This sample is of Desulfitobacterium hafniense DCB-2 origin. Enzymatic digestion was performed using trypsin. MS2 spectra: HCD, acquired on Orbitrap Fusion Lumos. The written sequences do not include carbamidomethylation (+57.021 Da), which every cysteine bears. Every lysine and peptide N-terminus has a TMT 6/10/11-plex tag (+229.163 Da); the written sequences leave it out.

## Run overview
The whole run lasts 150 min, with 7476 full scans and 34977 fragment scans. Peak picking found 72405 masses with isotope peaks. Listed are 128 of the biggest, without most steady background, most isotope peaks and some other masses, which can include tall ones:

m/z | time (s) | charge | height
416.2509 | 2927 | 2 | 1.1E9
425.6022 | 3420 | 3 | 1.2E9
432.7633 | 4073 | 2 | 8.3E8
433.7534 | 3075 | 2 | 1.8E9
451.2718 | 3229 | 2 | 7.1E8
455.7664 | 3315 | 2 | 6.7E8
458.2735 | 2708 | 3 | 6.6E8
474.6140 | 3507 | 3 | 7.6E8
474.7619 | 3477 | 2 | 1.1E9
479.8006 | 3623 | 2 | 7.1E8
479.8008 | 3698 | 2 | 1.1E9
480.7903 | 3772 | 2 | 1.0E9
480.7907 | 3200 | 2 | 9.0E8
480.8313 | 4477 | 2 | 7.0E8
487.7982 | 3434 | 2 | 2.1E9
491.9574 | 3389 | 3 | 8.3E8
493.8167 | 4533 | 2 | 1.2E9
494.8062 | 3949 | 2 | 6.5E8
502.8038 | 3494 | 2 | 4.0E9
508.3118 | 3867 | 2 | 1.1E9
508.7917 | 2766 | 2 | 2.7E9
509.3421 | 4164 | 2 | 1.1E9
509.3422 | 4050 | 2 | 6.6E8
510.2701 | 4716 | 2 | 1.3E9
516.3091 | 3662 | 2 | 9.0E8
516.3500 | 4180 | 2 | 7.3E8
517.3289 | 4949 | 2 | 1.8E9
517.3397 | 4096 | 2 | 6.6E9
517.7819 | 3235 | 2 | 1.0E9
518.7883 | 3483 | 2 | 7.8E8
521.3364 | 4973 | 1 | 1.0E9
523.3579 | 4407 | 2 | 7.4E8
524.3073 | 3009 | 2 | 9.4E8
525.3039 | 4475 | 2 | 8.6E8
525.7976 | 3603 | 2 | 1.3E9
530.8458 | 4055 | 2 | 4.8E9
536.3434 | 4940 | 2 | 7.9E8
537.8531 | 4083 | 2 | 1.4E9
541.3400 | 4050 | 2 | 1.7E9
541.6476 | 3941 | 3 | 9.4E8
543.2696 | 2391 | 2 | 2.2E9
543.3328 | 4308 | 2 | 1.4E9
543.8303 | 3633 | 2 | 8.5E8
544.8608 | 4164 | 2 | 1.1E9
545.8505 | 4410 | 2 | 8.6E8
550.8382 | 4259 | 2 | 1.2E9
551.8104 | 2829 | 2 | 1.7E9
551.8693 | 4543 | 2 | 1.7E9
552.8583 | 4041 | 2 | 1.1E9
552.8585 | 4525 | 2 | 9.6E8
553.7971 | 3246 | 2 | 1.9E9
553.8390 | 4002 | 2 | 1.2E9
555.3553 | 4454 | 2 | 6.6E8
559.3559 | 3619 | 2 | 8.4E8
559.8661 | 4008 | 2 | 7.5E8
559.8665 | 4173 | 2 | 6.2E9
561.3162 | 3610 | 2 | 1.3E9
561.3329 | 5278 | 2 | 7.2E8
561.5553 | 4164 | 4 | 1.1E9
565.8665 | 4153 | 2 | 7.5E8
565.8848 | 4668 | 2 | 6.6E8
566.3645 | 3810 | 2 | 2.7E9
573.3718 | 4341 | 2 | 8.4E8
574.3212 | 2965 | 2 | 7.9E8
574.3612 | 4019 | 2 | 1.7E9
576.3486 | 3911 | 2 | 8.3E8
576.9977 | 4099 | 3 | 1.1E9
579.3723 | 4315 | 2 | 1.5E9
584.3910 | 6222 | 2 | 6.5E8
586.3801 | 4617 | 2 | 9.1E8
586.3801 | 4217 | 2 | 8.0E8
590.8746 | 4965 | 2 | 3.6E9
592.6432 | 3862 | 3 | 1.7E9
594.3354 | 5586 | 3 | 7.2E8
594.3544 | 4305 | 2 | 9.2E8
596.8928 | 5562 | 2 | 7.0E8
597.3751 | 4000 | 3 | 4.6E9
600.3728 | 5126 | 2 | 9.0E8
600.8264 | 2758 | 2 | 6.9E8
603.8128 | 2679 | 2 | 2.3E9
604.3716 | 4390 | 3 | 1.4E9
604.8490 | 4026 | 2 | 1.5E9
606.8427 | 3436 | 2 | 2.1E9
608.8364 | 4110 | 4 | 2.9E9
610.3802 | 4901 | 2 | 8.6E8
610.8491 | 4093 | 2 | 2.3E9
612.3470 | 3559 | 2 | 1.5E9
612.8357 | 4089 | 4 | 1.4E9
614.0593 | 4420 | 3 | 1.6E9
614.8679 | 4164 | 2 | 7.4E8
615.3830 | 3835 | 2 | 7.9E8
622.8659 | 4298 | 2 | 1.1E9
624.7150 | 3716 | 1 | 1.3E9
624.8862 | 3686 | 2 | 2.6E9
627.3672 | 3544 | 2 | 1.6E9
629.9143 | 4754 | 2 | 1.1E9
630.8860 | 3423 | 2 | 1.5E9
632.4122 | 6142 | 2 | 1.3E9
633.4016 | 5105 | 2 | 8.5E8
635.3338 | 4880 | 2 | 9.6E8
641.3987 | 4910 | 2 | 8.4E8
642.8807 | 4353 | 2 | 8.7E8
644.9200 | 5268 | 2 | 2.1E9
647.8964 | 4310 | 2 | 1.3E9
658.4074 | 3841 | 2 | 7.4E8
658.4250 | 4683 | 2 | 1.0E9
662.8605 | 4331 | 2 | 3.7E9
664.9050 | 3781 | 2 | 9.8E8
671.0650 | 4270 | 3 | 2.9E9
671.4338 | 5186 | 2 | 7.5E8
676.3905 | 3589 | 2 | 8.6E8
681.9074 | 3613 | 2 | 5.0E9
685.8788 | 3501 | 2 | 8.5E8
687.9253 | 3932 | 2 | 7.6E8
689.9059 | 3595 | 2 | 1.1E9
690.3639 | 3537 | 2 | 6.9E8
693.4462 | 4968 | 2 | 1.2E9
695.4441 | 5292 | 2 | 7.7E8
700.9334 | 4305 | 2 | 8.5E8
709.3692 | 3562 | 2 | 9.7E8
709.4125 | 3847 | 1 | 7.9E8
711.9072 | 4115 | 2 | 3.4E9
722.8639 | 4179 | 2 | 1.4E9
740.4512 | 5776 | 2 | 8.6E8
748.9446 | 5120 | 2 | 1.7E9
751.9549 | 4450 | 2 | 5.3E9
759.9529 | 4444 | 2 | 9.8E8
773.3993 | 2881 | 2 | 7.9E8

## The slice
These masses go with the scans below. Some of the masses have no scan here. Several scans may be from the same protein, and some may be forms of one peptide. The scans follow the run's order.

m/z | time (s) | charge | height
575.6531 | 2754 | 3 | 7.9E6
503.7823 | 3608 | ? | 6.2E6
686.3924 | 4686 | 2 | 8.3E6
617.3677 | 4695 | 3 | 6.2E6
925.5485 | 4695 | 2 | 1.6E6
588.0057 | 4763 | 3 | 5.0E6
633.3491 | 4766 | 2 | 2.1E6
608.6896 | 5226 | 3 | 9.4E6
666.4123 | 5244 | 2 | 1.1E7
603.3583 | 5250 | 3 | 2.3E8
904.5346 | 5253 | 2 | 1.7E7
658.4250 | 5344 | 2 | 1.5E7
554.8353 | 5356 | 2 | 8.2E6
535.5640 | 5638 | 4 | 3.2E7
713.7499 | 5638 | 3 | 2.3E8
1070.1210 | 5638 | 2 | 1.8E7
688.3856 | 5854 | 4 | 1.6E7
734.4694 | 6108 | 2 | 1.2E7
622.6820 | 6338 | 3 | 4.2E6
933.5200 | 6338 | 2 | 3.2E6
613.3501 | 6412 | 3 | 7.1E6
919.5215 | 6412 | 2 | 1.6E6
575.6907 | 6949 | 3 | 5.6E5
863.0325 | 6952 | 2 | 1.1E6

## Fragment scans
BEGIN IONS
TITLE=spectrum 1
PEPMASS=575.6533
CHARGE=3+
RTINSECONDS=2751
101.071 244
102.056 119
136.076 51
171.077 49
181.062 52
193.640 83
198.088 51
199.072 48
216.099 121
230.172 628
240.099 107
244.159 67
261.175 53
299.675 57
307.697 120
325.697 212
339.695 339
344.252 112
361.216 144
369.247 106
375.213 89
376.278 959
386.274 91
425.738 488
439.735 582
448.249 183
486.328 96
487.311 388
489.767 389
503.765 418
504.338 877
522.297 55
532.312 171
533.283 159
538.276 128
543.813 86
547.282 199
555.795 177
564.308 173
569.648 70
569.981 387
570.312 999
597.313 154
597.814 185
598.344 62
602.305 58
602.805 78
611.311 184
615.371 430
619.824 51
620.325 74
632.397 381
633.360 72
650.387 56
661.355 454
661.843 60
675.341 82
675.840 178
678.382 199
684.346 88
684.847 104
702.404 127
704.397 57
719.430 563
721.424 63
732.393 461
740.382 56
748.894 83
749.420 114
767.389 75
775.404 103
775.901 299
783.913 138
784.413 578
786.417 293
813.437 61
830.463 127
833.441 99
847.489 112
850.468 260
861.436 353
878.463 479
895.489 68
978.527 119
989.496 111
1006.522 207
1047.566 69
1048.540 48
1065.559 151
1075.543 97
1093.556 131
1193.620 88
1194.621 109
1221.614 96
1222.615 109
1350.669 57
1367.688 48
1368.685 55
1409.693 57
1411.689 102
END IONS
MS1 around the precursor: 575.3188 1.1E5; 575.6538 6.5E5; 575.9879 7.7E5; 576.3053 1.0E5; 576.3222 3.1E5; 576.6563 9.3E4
Identified fragments:
- y1 +K, 376.278
- y2 +Q, 504.338
- y3 +Q, 632.397
- y4 +S, 719.430
- y5 +Q, 847.489
- y7 +AE, 1047.566
- b1 +R, 386.274
- b1 2+, 193.640
- b3 +YE, 678.382
- b3 2+, 339.695
- b4 +A, 749.420
- b4 2+, 375.213
- b5 +E, 878.463
- b5 2+, 439.735
- b6 +Q, 1006.522
- b6 2+, 503.765
- b7 +S, 1093.556
- b7 2+, 547.282
- b8 +Q, 1221.614
- b8 2+, 611.311
- b9 2+ +Q, 675.341
- y2-H2O, 486.328
- y2-NH3, 487.311
- y2-NH3 2+, 244.159
- y3-NH3, 615.371
- y4-NH3, 702.404
- y5-NH3, 830.463
- b2-NH3, 532.312
- b3-NH3, 661.355
- b4-NH3, 732.393
- b5-NH3, 861.436
- b6-NH3, 989.496
- b7-H2O, 1075.543
- b7-H2O 2+, 538.276
- b8-H2O 2+, 602.305
- a3, 650.387
- a4, 721.424
- a5, 850.468
- a6, 978.527
- a7, 1065.559
- a8, 1193.620
- precursor-H2O 3+, 569.648
- precursor-NH3 3+, 569.981
- QS-H2O internal, 198.088
- QS internal, 216.099
- Q immonium, 101.071
- E immonium, 102.056
- Y immonium, 136.076
- tag ion, 230.172
- b8-H2O 2+ iso1, 602.805
- a8 iso1, 1194.621
- b8 iso1, 1222.615
Candidate: RYEAEQSQQK (99%)
Source protein: Primosome, DnaD subunit (Dhaf_2786, B8FX91)

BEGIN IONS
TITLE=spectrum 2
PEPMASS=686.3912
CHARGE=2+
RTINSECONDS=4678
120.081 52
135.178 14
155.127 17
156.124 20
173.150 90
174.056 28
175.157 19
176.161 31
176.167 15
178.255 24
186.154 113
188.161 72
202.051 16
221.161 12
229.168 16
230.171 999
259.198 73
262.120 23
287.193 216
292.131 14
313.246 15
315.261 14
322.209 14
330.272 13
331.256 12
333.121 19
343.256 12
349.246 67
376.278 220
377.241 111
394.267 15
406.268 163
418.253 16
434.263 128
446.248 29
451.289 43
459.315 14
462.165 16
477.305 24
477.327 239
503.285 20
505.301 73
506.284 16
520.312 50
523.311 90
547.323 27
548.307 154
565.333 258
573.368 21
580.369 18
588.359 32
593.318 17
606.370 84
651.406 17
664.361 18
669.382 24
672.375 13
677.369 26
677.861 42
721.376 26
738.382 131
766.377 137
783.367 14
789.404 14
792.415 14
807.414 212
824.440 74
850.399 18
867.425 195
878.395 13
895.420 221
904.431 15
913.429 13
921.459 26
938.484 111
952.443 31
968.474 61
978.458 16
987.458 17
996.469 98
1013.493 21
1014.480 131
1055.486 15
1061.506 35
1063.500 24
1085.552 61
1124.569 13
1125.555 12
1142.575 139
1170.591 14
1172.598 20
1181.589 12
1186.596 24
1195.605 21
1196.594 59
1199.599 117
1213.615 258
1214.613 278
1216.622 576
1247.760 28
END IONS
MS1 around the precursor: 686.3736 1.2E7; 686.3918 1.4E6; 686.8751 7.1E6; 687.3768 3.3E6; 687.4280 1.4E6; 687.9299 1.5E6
Identified fragments:
- y1 +K, 376.278
- y3 +GF, 580.369
- y4 +A, 651.406
- b2 +SE, 446.248
- b3 +F, 593.318
- b4 +Q, 721.376
- b5 +A, 792.415
- a2, 418.253
- F immonium, 120.081
- tag ion, 230.171
Candidate: SEFQAGFK (90%)
Source protein: DUF3800 domain-containing protein (Dhaf_2004, B8FRC6)

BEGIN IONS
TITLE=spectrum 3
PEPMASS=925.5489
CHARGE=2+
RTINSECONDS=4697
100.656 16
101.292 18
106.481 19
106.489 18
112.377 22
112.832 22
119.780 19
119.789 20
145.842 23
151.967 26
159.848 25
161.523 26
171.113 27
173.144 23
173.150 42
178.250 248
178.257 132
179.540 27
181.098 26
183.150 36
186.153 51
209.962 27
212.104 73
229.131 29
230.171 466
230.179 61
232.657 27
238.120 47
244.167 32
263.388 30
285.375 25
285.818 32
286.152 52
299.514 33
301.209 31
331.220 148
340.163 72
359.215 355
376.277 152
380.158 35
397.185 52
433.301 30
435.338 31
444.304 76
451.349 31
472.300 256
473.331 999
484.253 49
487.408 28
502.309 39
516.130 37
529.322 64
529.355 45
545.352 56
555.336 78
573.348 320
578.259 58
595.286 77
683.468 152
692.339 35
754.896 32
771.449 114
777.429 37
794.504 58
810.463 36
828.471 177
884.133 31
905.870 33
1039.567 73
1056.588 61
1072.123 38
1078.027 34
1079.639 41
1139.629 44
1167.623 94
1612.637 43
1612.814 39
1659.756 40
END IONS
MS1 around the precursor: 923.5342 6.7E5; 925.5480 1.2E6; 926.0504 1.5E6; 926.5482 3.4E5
Identified fragments:
- y1 +K, 376.277
- y2 +P, 473.331
- y4 +PI, 683.468
- y8, 1079.639
- b1 +E, 359.215
- b2 +I, 472.300
- b3 +T, 573.348
- b5 +PT, 771.449
- b6 +G, 828.471
- b8 +PN, 1039.567
- b9 +Q, 1167.623
- y5-NH3, 794.504
- b3-H2O, 555.336
- b6-H2O, 810.463
- a1, 331.220
- a2, 444.304
- a3, 545.352
- a9, 1139.629
- PN internal, 212.104
- PNQ internal, 340.163
- GPNQ internal, 397.185
- PTGPNQ internal, 595.286
- tag ion, 230.171
Candidate: EITPTGPNQPIPK (99%)
Source protein: CO-methylating acetyl-CoA synthase (Dhaf_2797, B8FXA2)

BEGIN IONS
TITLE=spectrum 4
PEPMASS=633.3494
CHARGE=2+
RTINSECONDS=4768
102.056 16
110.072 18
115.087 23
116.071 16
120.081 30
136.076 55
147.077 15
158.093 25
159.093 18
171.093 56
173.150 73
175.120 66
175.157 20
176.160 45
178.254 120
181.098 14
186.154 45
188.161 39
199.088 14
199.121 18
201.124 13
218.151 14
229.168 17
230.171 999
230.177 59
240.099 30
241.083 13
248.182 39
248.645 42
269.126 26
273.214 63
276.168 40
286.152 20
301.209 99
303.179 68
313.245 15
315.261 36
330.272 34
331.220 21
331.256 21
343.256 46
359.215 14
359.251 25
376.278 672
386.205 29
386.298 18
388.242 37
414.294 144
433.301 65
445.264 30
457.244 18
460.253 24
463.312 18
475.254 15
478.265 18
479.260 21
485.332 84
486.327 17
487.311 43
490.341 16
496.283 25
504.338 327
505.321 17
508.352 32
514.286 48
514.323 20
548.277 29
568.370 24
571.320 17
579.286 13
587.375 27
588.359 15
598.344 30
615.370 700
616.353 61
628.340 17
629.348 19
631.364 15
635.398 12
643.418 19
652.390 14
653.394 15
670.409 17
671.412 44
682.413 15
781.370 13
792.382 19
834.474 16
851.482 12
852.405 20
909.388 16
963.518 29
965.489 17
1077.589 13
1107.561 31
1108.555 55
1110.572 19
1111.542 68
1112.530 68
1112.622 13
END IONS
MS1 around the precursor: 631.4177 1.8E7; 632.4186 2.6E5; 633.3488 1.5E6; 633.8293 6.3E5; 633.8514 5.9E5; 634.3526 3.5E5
Identified fragments:
- y1 +R, 175.120
- y2 +Q, 303.179
- y5 +WYE, 781.370
- y6 +A, 852.405
- y7 +I, 965.489
- b1 +A, 301.209
- b2 +I, 414.294
- b3 +A, 485.332
- b4 +W, 671.412
- b5 +Y, 834.474
- b6 +E, 963.518
- y1-NH3, 158.093
- y2-NH3, 286.152
- b4-H2O, 653.394
- a1, 273.214
- a2, 386.298
- a4, 643.418
- E immonium, 102.056
- Y immonium, 136.076
- W immonium, 159.093
- tag ion, 230.171
Candidate: AIAWYEQR (90%)
Source protein: Cobalamin biosynthesis protein CobD (cobD, B8G243)

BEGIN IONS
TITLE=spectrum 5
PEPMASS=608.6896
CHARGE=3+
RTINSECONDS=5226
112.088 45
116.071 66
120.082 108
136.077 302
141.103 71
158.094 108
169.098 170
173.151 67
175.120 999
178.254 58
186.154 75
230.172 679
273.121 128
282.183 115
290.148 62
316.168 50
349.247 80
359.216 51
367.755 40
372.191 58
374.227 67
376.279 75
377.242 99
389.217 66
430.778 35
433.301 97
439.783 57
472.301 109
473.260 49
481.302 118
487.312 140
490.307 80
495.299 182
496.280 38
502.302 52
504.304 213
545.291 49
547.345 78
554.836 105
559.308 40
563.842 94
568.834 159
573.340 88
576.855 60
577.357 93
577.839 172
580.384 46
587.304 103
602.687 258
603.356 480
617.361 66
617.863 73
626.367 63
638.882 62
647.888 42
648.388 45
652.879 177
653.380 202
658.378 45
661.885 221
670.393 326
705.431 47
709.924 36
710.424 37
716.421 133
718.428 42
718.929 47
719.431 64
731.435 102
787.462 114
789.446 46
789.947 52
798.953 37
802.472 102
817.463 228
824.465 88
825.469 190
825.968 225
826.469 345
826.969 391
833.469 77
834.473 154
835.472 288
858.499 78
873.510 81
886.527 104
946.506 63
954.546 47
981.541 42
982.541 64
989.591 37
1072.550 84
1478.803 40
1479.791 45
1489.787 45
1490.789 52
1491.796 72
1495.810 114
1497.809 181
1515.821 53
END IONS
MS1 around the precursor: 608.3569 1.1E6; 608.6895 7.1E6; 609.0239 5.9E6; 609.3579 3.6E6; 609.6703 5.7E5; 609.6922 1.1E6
Identified fragments: no ion series assigned
Candidate: unidentified

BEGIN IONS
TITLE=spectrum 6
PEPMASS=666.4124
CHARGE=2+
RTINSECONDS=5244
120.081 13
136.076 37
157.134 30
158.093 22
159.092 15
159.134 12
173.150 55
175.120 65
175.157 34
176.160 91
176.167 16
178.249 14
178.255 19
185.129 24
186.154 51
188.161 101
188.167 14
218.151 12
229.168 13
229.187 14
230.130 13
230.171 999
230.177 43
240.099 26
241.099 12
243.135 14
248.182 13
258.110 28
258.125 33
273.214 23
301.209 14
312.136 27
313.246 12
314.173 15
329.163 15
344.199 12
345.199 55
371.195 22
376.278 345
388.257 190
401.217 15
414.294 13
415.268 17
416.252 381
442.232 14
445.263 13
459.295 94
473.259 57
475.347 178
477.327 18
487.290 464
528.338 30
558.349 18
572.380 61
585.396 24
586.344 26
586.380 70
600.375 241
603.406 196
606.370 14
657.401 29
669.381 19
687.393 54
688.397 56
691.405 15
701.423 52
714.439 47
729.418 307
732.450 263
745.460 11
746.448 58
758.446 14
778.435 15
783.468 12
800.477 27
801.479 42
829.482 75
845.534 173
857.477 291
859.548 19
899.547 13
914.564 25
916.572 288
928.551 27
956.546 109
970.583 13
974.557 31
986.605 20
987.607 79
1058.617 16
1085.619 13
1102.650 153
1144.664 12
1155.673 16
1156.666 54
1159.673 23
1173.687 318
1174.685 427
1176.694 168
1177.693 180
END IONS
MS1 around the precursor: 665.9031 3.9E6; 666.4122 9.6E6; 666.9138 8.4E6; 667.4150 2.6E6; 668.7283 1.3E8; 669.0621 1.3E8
Identified fragments:
- y1 +K, 376.278
- y2 +V, 475.347
- y3 +Q, 603.406
- y4 +E, 732.450
- y5 +I, 845.534
- y6 +A, 916.572
- b1 +W, 416.252
- b2 +A, 487.290
- b3 +I, 600.375
- b4 +E, 729.418
- b5 +Q, 857.477
- b6 +V, 956.546
- y3-H2O, 585.396
- y3-NH3, 586.380
- y4-H2O, 714.439
- y6-NH3, 899.547
- a1, 388.257
- a2, 459.295
- a3, 572.380
- a4, 701.423
- a5, 829.482
- a6, 928.551
- precursor-H2O 2+, 657.401
- AI-CO internal, 157.134
- AI internal, 185.129
- EQ-H2O internal, 240.099
- IE internal, 243.135
- EQ internal, 258.110
- AIE internal, 314.173
- IEQ internal, 371.195
- AIEQ internal, 442.232
- W immonium, 159.092
- tag ion, 230.171
Candidate: WAIEQVK (99%)
Source protein: Primosome, DnaD subunit (Dhaf_2786, B8FX91)
Probably mixed in: DQITILSGVR/2 at m/z 665.90, with y1 175.120, b2 473.259, b3 586.344, b4 687.393, y7 745.460, b5 800.477, y9 986.605

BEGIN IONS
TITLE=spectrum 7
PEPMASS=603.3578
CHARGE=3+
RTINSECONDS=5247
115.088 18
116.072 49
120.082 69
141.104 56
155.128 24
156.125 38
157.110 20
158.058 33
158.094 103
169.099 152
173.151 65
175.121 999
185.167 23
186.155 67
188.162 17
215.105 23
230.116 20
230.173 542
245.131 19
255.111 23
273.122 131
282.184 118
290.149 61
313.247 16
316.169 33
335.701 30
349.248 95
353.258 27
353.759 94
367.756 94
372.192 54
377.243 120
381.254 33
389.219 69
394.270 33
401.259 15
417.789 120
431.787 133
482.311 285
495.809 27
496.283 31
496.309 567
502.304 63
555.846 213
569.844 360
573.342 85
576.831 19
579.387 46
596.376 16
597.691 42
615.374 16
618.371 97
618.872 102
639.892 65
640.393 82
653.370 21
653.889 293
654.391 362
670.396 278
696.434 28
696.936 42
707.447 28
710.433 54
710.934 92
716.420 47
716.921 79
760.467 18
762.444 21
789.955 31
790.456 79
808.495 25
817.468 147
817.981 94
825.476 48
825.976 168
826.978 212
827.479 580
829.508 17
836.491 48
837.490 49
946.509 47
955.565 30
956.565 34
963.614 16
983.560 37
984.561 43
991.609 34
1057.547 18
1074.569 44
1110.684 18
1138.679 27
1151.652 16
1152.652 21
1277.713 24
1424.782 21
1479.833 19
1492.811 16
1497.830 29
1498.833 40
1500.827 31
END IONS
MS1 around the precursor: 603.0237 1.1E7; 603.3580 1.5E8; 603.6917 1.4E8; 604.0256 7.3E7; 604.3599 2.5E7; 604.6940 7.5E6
Identified fragments:
- y1 +R, 175.121
- y2 +D, 290.149
- y3 +V, 389.219
- y4 +I, 502.304
- y5 +A, 573.342
- y6 +P, 670.396
- y6 2+, 335.701
- y7 +F, 817.468
- y8 +E, 946.509
- y9 +Q, 1074.569
- y10 2+ +K, 716.420
- b1 +F, 377.243
- b2 2+ +K, 367.756
- b3 2+ +Q, 431.787
- b4 +E, 991.609
- b4 2+, 496.309
- b5 +F, 1138.679
- b5 2+, 569.844
- b6 2+ +P, 618.371
- b7 2+ +A, 653.889
- b8 2+ +I, 710.433
- y1-H2O, 157.110
- y1-NH3, 158.094
- y2-NH3, 273.122
- y3-NH3, 372.192
- y6-NH3, 653.370
- y9-NH3, 1057.547
- a1, 349.248
- a4, 963.614
- a5, 1110.684
- precursor-NH3 3+, 597.691
- PA-CO internal, 141.104
- PA internal, 169.099
- VD internal, 215.105
- FP internal, 245.131
- PAI internal, 282.184
- FPA internal, 316.169
- PAIV internal, 381.254
- PAIVD internal, 496.283
- KQE internal, 615.374
- KQEF internal, 762.444
- F immonium, 120.082
- tag ion, 230.173
- b6 2+ iso1, 618.872
- b7 2+ iso1, 654.391
- b8 2+ iso1, 710.934
- y10 2+ iso1, 716.921
Candidate: FKQEFPAIVDR (99%)
Source protein: CO-methylating acetyl-CoA synthase (Dhaf_2797, B8FXA2)

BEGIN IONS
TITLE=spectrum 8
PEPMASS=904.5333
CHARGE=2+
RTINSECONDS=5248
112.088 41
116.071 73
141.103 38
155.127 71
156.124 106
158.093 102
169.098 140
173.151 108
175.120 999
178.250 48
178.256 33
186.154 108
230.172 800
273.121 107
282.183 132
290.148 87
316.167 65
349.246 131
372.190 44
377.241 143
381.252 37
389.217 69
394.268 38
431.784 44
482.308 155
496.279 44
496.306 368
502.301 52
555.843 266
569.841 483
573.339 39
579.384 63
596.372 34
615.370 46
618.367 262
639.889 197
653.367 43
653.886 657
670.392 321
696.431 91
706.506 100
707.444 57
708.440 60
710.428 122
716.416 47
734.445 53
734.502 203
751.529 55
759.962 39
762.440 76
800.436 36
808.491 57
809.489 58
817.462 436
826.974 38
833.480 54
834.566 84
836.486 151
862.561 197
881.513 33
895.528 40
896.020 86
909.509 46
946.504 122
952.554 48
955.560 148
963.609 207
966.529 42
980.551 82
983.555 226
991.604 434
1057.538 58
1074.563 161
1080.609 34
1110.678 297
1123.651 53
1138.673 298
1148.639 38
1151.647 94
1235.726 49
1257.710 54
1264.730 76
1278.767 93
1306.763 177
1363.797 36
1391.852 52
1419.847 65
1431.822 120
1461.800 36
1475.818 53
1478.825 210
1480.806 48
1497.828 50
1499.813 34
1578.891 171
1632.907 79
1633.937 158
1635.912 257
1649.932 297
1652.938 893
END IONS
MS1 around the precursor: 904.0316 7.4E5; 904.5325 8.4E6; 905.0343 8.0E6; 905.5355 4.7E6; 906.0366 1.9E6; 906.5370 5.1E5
The same neutral mass as scan 7, at another charge and at about the same time. Recurring here: scan 7's y3, y4, y5, y6, y7, y8, y9 and y10 2+.
Identified fragments:
- y1 +R, 175.120
- y2 +D, 290.148
- y3 +V, 389.217
- y4 +I, 502.301
- y5 +A, 573.339
- y6 +P, 670.392
- y7 +F, 817.462
- y8 +E, 946.504
- y9 +Q, 1074.563
- y10 +K, 1431.822
- y10 2+, 716.416
- b1 +F, 377.241
- b2 +K, 734.502
- b3 +Q, 862.561
- b4 +E, 991.604
- b5 +F, 1138.673
- b5 2+, 569.841
- b6 +P, 1235.726
- b6 2+, 618.367
- b7 +A, 1306.763
- b7 2+, 653.886
- b8 +I, 1419.847
- b8 2+, 710.428
- b9 2+ +V, 759.962
- b10 +D, 1633.937
- y1-NH3, 158.093
- y2-NH3, 273.121
- y3-NH3, 372.190
- y6-NH3, 653.367
- y7-NH3, 800.436
- y9-NH3, 1057.538
- a1, 349.246
- a2, 706.506
- a3, 834.566
- a4, 963.609
- a5, 1110.678
- a7, 1278.767
- a8, 1391.852
- precursor-H2O 2+, 895.528
- precursor-NH3 2+, 896.020
- PA-CO internal, 141.103
- PA internal, 169.098
- PAI internal, 282.183
- FPA internal, 316.167
- PAIV internal, 381.252
- PAIVD internal, 496.279
- KQE internal, 615.370
- KQEF internal, 762.440
- R-NH3 immonium, 112.088
- tag ion, 230.172
Candidate: FKQEFPAIVDR (99%)
Source protein: CO-methylating acetyl-CoA synthase (Dhaf_2797, B8FXA2)

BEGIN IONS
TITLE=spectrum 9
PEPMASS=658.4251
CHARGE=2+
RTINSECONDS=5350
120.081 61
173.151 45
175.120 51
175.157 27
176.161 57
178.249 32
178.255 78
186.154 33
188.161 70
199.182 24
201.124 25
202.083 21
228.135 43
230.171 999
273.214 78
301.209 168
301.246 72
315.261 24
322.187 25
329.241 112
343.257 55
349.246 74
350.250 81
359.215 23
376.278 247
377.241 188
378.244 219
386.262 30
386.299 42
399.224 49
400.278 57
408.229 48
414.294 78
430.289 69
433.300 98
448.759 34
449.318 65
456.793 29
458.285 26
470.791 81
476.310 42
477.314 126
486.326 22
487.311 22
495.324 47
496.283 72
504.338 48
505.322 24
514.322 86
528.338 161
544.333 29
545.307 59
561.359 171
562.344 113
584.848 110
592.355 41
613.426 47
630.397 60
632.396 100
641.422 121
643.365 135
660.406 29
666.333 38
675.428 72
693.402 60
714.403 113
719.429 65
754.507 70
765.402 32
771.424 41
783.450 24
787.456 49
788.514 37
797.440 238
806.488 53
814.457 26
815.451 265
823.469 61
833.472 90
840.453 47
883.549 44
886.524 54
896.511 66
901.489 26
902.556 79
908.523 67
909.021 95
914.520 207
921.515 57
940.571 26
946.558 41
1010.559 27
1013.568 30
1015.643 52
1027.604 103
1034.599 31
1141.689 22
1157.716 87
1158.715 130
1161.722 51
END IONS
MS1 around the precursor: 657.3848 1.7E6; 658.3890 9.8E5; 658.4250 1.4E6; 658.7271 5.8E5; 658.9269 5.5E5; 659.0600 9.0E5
Identified fragments:
- y1 +K, 376.278
- y2 +G, 433.300
- y3 +E, 562.344
- y4 +I, 675.428
- y5 +L, 788.514
- y6 +N, 902.556
- y7 +I, 1015.643
- b1 +A, 301.209
- b2 +I, 414.294
- b3 +N, 528.338
- b4 +L, 641.422
- b5 +I, 754.507
- b6 +E, 883.549
- b7 +G, 940.571
- y3-H2O, 544.333
- a1, 273.214
- a2, 386.299
- a4, 613.426
- tag ion, 230.171
Candidate: AINLIEGK (99%)
Source protein: DUF4367 domain-containing protein (Dhaf_3810, B8FRR6)
Probably mixed in: VGQEATVIINSAGQK/3 at m/z 658.39, with b2 386.262, y2 504.338, b3 514.322, y3 561.359, y4 632.396, b4 643.365, b5 714.403, y5 719.429, b6 815.451, y6 833.472, b7 914.520, y7 946.558, b8 1027.604, y9 1158.715

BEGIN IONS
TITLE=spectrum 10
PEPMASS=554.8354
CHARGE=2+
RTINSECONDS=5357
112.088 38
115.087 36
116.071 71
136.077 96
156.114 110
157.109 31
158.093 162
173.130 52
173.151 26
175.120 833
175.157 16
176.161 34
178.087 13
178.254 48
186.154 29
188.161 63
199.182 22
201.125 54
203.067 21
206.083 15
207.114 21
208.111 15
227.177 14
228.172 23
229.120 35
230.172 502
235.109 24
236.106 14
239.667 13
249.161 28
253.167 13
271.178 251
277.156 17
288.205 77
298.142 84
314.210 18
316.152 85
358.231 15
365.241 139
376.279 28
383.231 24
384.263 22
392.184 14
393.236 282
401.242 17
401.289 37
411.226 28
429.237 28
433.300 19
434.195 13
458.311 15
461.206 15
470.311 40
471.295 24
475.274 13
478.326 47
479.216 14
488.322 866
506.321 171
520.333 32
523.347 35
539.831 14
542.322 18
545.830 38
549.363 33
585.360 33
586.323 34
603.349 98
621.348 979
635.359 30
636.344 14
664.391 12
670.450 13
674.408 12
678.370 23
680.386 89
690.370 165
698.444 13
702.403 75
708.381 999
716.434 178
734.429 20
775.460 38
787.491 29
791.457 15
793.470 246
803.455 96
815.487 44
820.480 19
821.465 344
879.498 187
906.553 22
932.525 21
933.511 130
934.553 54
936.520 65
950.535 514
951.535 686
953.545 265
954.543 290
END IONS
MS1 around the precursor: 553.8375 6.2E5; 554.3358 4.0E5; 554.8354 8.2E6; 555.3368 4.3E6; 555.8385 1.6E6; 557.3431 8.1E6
Identified fragments:
- y1 +R, 175.120
- y2 +L, 288.205
- y3 +I, 401.289
- y4 +S, 488.322
- y5 +D, 603.349
- y6 +I, 716.434
- b1 +Y, 393.236
- b2 +I, 506.321
- b3 +D, 621.348
- b4 +S, 708.381
- b5 +I, 821.465
- b6 +L, 934.553
- y1-H2O, 157.109
- y1-NH3, 158.093
- y2-NH3, 271.178
- y3-NH3, 384.263
- y4-H2O, 470.311
- y4-NH3, 471.295
- y5-NH3, 586.323
- b4-H2O, 690.370
- b5-H2O, 803.455
- a1, 365.241
- a2, 478.326
- a4, 680.386
- a5, 793.470
- a6, 906.553
- precursor-H2O 2+, 545.830
- SI-CO internal, 173.130
- IL-CO internal, 199.182
- SI internal, 201.125
- DS internal, 203.067
- IL internal, 227.177
- ID internal, 229.120
- IDS-H2O internal, 298.142
- SIL internal, 314.210
- IDS internal, 316.152
- IDSI internal, 429.237
- R-NH3 immonium, 112.088
- Y immonium, 136.077
- tag ion, 230.172
Candidate: YIDSILR (99%)
Source protein: Primosome, DnaD subunit (Dhaf_2786, B8FX91)

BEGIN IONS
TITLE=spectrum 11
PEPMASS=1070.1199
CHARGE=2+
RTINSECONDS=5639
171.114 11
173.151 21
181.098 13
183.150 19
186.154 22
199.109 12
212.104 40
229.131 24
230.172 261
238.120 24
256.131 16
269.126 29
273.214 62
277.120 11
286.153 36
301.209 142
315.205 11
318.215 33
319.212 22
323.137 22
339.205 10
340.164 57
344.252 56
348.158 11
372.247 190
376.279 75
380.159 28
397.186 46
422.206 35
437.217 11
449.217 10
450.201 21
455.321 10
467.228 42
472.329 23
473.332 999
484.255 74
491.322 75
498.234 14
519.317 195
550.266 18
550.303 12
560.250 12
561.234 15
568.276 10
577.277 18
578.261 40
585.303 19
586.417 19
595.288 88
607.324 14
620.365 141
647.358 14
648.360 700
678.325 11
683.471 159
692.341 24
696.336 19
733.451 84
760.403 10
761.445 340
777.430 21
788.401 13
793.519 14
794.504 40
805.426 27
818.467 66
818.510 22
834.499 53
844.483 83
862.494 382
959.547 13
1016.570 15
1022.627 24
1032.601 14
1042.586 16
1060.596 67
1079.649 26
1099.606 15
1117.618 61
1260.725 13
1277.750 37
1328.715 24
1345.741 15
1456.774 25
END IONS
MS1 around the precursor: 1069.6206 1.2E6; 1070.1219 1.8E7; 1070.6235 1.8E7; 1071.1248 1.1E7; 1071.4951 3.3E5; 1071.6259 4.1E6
Compared with scan 3, the neutral mass is about 289.14 Da heavier. Shared peaks include that scan's y1, y2, y4 and y8. Moved by the same mass: that scan's b1 to 648.360 (b4 here), b2 to 761.445 (b5 here), b3 to 862.494 (b6 here), b5 to 1060.596 (b8 here), b6 to 1117.618 (b9 here).
Identified fragments:
- y1 +K, 376.279
- y2 +P, 473.332
- y3 +I, 586.417
- y4 +P, 683.471
- y7 +PNQ, 1022.627
- y8 +G, 1079.649
- y10 +PT, 1277.750
- b1 +A, 301.209
- b2 +A, 372.247
- b3 +F, 519.317
- b4 +E, 648.360
- b5 +I, 761.445
- b6 +T, 862.494
- b7 +P, 959.547
- b8 +T, 1060.596
- b9 +G, 1117.618
- b11 +PN, 1328.715
- b12 +Q, 1456.774
- y2-H2O, 455.321
- y5-NH3, 794.504
- y10-NH3, 1260.725
- b6-H2O, 844.483
- b8-H2O, 1042.586
- b9-H2O, 1099.606
- a1, 273.214
- a2, 344.252
- a3, 491.322
- a4, 620.365
- a5, 733.451
- a6, 834.499
- a8, 1032.601
- TP-CO internal, 171.114
- TP-H2O internal, 181.098
- TP internal, 199.109
- PN internal, 212.104
- PTG-H2O internal, 238.120
- PTG internal, 256.131
- GPN internal, 269.126
- FE internal, 277.120
- QPI internal, 339.205
- PNQ internal, 340.164
- AFE internal, 348.158
- GPNQ internal, 397.186
- PNQP internal, 437.217
- PTGPN internal, 467.228
- PNQPI internal, 550.303
- PTGPNQ internal, 595.288
- PNQPIP internal, 647.358
- tag ion, 230.172
Candidate: AAFEITPTGPNQPIPK (99%)
Source protein: CO-methylating acetyl-CoA synthase (Dhaf_2797, B8FXA2)

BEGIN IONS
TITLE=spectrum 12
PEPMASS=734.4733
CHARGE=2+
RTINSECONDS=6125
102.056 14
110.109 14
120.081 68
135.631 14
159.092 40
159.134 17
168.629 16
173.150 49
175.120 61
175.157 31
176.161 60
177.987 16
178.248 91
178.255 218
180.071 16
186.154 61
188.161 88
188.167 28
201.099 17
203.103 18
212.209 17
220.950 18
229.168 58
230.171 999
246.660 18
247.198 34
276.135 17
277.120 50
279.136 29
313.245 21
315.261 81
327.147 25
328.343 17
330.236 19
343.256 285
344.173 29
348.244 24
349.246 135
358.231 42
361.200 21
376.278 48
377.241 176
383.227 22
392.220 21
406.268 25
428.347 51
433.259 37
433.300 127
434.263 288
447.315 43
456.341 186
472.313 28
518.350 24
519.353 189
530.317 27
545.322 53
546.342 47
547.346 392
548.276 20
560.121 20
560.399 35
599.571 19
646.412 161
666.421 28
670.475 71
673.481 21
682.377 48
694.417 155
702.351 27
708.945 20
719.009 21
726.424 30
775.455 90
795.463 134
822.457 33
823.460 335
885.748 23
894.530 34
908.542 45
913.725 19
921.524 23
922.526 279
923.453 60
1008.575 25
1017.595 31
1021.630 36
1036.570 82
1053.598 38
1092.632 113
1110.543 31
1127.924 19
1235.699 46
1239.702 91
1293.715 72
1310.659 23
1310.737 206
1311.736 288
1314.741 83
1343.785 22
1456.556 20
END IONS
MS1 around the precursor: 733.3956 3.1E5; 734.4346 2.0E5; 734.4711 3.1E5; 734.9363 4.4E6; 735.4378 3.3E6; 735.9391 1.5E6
Identified fragments:
- y1 +K, 376.278
- y2 +A, 447.315
- y3 +L, 560.399
- y4 +L, 673.481
- b1 +H(ox), 383.227
- b4 +IGE, 682.377
- b5 +L, 795.463
- b6 +L, 908.542
- b7 +L, 1021.630
- E immonium, 102.056
- tag ion, 230.171
Candidate: H(ox)IGELLLAK (40%)
Source protein: CO-methylating acetyl-CoA synthase (Dhaf_2797, B8FXA2), if the peptide is right

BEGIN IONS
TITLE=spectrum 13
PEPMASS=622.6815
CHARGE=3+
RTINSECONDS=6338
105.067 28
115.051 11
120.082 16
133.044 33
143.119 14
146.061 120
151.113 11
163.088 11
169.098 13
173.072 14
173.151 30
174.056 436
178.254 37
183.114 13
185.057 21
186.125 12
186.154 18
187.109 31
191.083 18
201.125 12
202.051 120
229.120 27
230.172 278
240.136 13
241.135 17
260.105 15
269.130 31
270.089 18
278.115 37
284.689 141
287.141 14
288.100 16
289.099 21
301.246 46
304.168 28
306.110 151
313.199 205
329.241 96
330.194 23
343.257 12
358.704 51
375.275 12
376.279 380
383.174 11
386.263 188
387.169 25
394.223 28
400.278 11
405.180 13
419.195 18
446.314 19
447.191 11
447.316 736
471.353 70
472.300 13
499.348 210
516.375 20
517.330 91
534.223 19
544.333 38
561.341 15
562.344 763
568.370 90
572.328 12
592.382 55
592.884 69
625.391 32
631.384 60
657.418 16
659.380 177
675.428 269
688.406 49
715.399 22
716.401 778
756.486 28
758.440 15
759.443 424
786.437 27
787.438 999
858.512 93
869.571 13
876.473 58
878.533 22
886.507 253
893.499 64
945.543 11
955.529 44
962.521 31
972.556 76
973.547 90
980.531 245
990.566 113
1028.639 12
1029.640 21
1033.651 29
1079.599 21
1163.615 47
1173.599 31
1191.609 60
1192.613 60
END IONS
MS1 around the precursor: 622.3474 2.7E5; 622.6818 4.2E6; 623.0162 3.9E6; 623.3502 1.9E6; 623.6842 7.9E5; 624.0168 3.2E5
Identified fragments:
- y1 +K, 376.279
- y2 +A, 447.316
- y3 +D, 562.344
- y4 +L, 675.428
- y5 +W(diox), 893.499
- y6 +S, 980.531
- y7 +V, 1079.599
- b1 +V, 329.241
- b2 +G, 386.263
- b3 +L, 499.348
- b4 +C, 659.380
- b5 +G, 716.401
- b6 +A, 787.438
- b7 +V, 886.507
- b8 +S, 973.547
- b9 +W(diox), 1191.609
- y3-H2O, 544.333
- y4-H2O, 657.418
- y5-NH3, 876.473
- y6-H2O, 962.521
- b8-H2O, 955.529
- b9-H2O, 1173.599
- a1, 301.246
- a3, 471.353
- a4, 631.384
- a5, 688.406
- a6, 759.443
- a7, 858.512
- a8, 945.543
- a9, 1163.615
- VS-H2O internal, 169.098
- VS internal, 187.109
- LD-CO internal, 201.125
- LD internal, 229.120
- SW(diox)-CO internal, 278.115
- SW(diox)-H2O internal, 288.100
- CGA internal, 289.099
- SW(diox) internal, 306.110
- VSW(diox)-H2O internal, 387.169
- VSW(diox) internal, 405.180
- SW(diox)L internal, 419.195
- W(diox)LD internal, 447.191
- SW(diox)LD internal, 534.223
- C(cam) immonium, 133.044
- tag ion, 230.172
- b9 iso1, 1192.613
Candidate: VGLCGAVSW(diox)LDAK (90%)
Source protein: CO-methylating acetyl-CoA synthase (Dhaf_2797, B8FXA2)

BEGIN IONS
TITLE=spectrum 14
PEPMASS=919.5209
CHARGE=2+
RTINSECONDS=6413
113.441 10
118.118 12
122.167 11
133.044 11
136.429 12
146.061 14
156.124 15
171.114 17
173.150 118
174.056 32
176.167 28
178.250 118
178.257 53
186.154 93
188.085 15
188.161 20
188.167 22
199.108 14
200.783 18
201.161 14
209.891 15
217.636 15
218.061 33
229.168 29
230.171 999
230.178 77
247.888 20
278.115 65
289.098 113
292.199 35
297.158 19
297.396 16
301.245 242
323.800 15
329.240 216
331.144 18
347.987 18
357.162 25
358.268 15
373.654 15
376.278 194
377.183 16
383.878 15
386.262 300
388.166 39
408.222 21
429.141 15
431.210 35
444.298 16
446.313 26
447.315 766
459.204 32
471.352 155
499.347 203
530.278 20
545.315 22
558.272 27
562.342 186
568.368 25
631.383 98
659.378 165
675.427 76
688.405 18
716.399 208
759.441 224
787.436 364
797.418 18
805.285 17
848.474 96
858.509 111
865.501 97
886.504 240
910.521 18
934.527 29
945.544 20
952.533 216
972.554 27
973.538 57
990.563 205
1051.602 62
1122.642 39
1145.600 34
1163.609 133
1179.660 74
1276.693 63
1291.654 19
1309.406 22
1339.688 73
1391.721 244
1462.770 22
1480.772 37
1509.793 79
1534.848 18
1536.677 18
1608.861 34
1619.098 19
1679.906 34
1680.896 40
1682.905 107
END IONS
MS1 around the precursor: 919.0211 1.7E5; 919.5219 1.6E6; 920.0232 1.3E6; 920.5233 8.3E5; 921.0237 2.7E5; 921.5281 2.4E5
Against scan 13, this peptide measures about 28.00 Da lighter. The peaks in common include scan 13's b5, b6, b7, b8, y1, y2, y3 and y4. Moved by the same mass: that scan's b9 to 1163.609, y5 to 865.501, y6 to 952.533, y7 to 1051.602.
Identified fragments:
- y1 +K, 376.278
- y2 +A, 447.315
- y3 +D, 562.342
- y4 +L, 675.427
- y5 +W(kyn), 865.501
- y6 +S, 952.533
- y7 +V, 1051.602
- y8 +A, 1122.642
- y9 +G, 1179.660
- y10 +C, 1339.688
- y12 +GL, 1509.793
- b1 +V, 329.240
- b2 +G, 386.262
- b3 +L, 499.347
- b4 +C, 659.378
- b5 +G, 716.399
- b6 +A, 787.436
- b7 +V, 886.504
- b8 +S, 973.538
- b9 +W(kyn), 1163.609
- b10 +L, 1276.693
- b11 +D, 1391.721
- b12 +A, 1462.770
- y3-NH3, 545.315
- y5-NH3, 848.474
- y6-H2O, 934.527
- b9-H2O, 1145.600
- a1, 301.245
- a2, 358.268
- a3, 471.352
- a4, 631.383
- a5, 688.405
- a6, 759.441
- a7, 858.509
- a8, 945.544
- precursor-H2O 2+, 910.521
- GL internal, 171.114
- CG internal, 218.061
- SW(kyn) internal, 278.115
- CGA internal, 289.098
- GLC internal, 331.144
- VSW(kyn) internal, 377.183
- GLCG internal, 388.166
- C(cam) immonium, 133.044
- tag ion, 230.171
Candidate: VGLCGAVSW(kyn)LDAK (90%)
Source protein: CO-methylating acetyl-CoA synthase (Dhaf_2797, B8FXA2)

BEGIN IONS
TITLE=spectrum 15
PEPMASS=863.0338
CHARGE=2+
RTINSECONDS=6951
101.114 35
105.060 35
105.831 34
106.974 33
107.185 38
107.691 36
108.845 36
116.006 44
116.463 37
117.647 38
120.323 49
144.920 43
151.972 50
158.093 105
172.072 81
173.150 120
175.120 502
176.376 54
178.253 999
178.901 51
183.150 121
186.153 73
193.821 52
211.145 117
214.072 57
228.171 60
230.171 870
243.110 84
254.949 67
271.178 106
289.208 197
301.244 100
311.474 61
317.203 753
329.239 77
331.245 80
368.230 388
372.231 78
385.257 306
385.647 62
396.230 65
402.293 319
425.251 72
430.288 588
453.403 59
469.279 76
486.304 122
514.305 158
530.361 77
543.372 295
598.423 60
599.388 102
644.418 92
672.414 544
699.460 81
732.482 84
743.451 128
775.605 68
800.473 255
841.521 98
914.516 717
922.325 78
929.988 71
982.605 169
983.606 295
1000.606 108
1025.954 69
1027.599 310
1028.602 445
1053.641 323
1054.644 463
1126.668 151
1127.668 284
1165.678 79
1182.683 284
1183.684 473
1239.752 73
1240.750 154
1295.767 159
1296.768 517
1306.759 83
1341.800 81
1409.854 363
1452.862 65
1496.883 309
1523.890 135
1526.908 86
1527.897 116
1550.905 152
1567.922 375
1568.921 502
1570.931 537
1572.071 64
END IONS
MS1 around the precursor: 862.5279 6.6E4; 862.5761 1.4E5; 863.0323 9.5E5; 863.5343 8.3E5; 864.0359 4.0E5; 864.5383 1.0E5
Identified fragments:
- y1 +R, 175.120
- y3 +PL, 385.257
- y4 +T, 486.304
- y5 +L, 599.388
- y9, 982.605
- y10 +A, 1053.641
- y11 +E, 1182.683
- y12 +L, 1295.767
- b1 +S, 317.203
- b2 +L, 430.288
- b3 +L, 543.372
- b4 +E, 672.414
- b5 +A, 743.451
- b6 +G, 800.473
- b7 +N, 914.516
- b8 +L, 1027.599
- b9 +V, 1126.668
- b10 +L, 1239.752
- y1-NH3, 158.093
- y2-NH3, 271.178
- y3-NH3, 368.230
- y4-NH3, 469.279
- a1, 289.208
- a2, 402.293
- a4, 644.418
- GN internal, 172.072
- PL-CO internal, 183.150
- PL internal, 211.145
- AGN internal, 243.110
- tag ion, 230.171
Candidate: SLLEAGNLVLTPLR (99%)
Source protein: Cobalamin biosynthesis protein CobD (cobD, B8G243)

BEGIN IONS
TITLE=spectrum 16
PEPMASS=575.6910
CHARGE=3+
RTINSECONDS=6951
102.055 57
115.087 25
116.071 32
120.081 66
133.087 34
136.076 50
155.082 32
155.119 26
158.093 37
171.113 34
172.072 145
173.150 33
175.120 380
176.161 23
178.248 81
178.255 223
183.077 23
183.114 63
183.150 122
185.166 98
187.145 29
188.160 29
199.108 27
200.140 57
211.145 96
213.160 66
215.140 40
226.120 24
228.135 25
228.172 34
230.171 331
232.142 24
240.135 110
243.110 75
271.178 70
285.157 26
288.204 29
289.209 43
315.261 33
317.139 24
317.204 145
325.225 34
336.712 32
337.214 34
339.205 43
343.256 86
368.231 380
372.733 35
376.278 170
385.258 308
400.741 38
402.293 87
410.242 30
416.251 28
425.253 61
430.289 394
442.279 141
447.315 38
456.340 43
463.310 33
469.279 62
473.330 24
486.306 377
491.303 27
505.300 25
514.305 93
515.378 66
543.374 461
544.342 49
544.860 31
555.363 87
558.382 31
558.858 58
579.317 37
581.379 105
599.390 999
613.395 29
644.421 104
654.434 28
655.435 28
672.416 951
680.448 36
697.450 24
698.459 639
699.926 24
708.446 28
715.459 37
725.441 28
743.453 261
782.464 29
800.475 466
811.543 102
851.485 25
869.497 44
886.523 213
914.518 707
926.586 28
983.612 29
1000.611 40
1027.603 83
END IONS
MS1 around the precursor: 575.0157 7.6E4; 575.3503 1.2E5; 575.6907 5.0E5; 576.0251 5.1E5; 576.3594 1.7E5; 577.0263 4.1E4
The same neutral mass as scan 15, in a different charge state and at about the same time. The peaks in common include that scan's b5, b6, b7, b8, y1, y3, y4 and y5.
Identified fragments:
- y1 +R, 175.120
- y2 +L, 288.204
- y3 +P, 385.258
- y4 +T, 486.306
- y5 +L, 599.390
- y6 +V, 698.459
- y7 +L, 811.543
- b1 +S, 317.204
- b2 +L, 430.289
- b3 +L, 543.374
- b4 +E, 672.416
- b5 +A, 743.453
- b6 +G, 800.475
- b7 +N, 914.518
- b8 +L, 1027.603
- y1-NH3, 158.093
- y2-NH3, 271.178
- y3-NH3, 368.231
- y4-NH3, 469.279
- y5-H2O, 581.379
- y6-H2O, 680.448
- b5-H2O, 725.441
- b6-H2O, 782.464
- a1, 289.209
- a2, 402.293
- a3, 515.378
- a4, 644.421
- a5, 715.459
- a7, 886.523
- TP-CO internal, 171.113
- GN internal, 172.072
- PL-CO internal, 183.150
- LV-CO internal, 185.166
- LT-CO internal, 187.145
- TP internal, 199.108
- NL-CO internal, 200.140
- PL internal, 211.145
- LV internal, 213.160
- LT internal, 215.140
- NL internal, 228.135
- AGN internal, 243.110
- GNL internal, 285.157
- E immonium, 102.055
- tag ion, 230.171
Candidate: SLLEAGNLVLTPLR (99%)
Source protein: Cobalamin biosynthesis protein CobD (cobD, B8G243)

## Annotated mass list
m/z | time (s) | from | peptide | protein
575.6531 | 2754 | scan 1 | RYEAEQSQQK | Primosome, DnaD subunit (B8FX91)
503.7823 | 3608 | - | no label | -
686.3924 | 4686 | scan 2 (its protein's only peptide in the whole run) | SEFQAGFK | DUF3800 domain-containing protein (B8FRC6) (rests on one peptide)
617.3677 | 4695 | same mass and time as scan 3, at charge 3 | EITPTGPNQPIPK | CO-methylating acetyl-CoA synthase (B8FXA2)
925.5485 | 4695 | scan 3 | EITPTGPNQPIPK | CO-methylating acetyl-CoA synthase (B8FXA2)
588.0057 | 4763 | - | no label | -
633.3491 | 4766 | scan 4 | AIAWYEQR | cobD
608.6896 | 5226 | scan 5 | no label | -
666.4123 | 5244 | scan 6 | WAIEQVK | Primosome, DnaD subunit (B8FX91)
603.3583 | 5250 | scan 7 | FKQEFPAIVDR | CO-methylating acetyl-CoA synthase (B8FXA2)
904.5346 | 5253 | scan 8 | FKQEFPAIVDR | CO-methylating acetyl-CoA synthase (B8FXA2)
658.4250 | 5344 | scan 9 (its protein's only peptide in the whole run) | AINLIEGK | DUF4367 domain-containing protein (B8FRR6) (rests on one peptide)
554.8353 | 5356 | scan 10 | YIDSILR | Primosome, DnaD subunit (B8FX91)
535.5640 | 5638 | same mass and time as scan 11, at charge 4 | AAFEITPTGPNQPIPK | CO-methylating acetyl-CoA synthase (B8FXA2)
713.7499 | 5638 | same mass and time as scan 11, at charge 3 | AAFEITPTGPNQPIPK | CO-methylating acetyl-CoA synthase (B8FXA2)
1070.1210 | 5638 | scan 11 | AAFEITPTGPNQPIPK | CO-methylating acetyl-CoA synthase (B8FXA2)
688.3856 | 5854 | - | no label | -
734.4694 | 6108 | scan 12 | H(ox)IGELLLAK (only a guess) | CO-methylating acetyl-CoA synthase (B8FXA2), if the peptide is right
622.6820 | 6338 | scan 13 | VGLCGAVSW(diox)LDAK | CO-methylating acetyl-CoA synthase (B8FXA2)
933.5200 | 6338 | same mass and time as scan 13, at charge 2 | VGLCGAVSW(diox)LDAK | CO-methylating acetyl-CoA synthase (B8FXA2)
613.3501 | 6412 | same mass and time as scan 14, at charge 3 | VGLCGAVSW(kyn)LDAK | CO-methylating acetyl-CoA synthase (B8FXA2)
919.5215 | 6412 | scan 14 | VGLCGAVSW(kyn)LDAK | CO-methylating acetyl-CoA synthase (B8FXA2)
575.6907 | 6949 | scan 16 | SLLEAGNLVLTPLR | cobD
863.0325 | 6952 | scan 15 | SLLEAGNLVLTPLR | cobD

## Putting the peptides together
- Scans 1, 6 and 10: 3 peptides of Primosome, DnaD subunit (Dhaf_2786, B8FX91). These scans cover residues 115-131 and 200-206 of its 258 residues.
- Scans 3, 7, 8, 11, 13 and 14: 4 peptides of CO-methylating acetyl-CoA synthase (Dhaf_2797, B8FXA2). These scans cover residues 449-459 and 522-550 of its 726 residues. Scan 12 may belong here too.
- Scans 4, 15 and 16: 2 peptides of Cobalamin biosynthesis protein CobD (cobD, B8G243). These scans cover residues 36-43 and 102-115 of its 321 residues.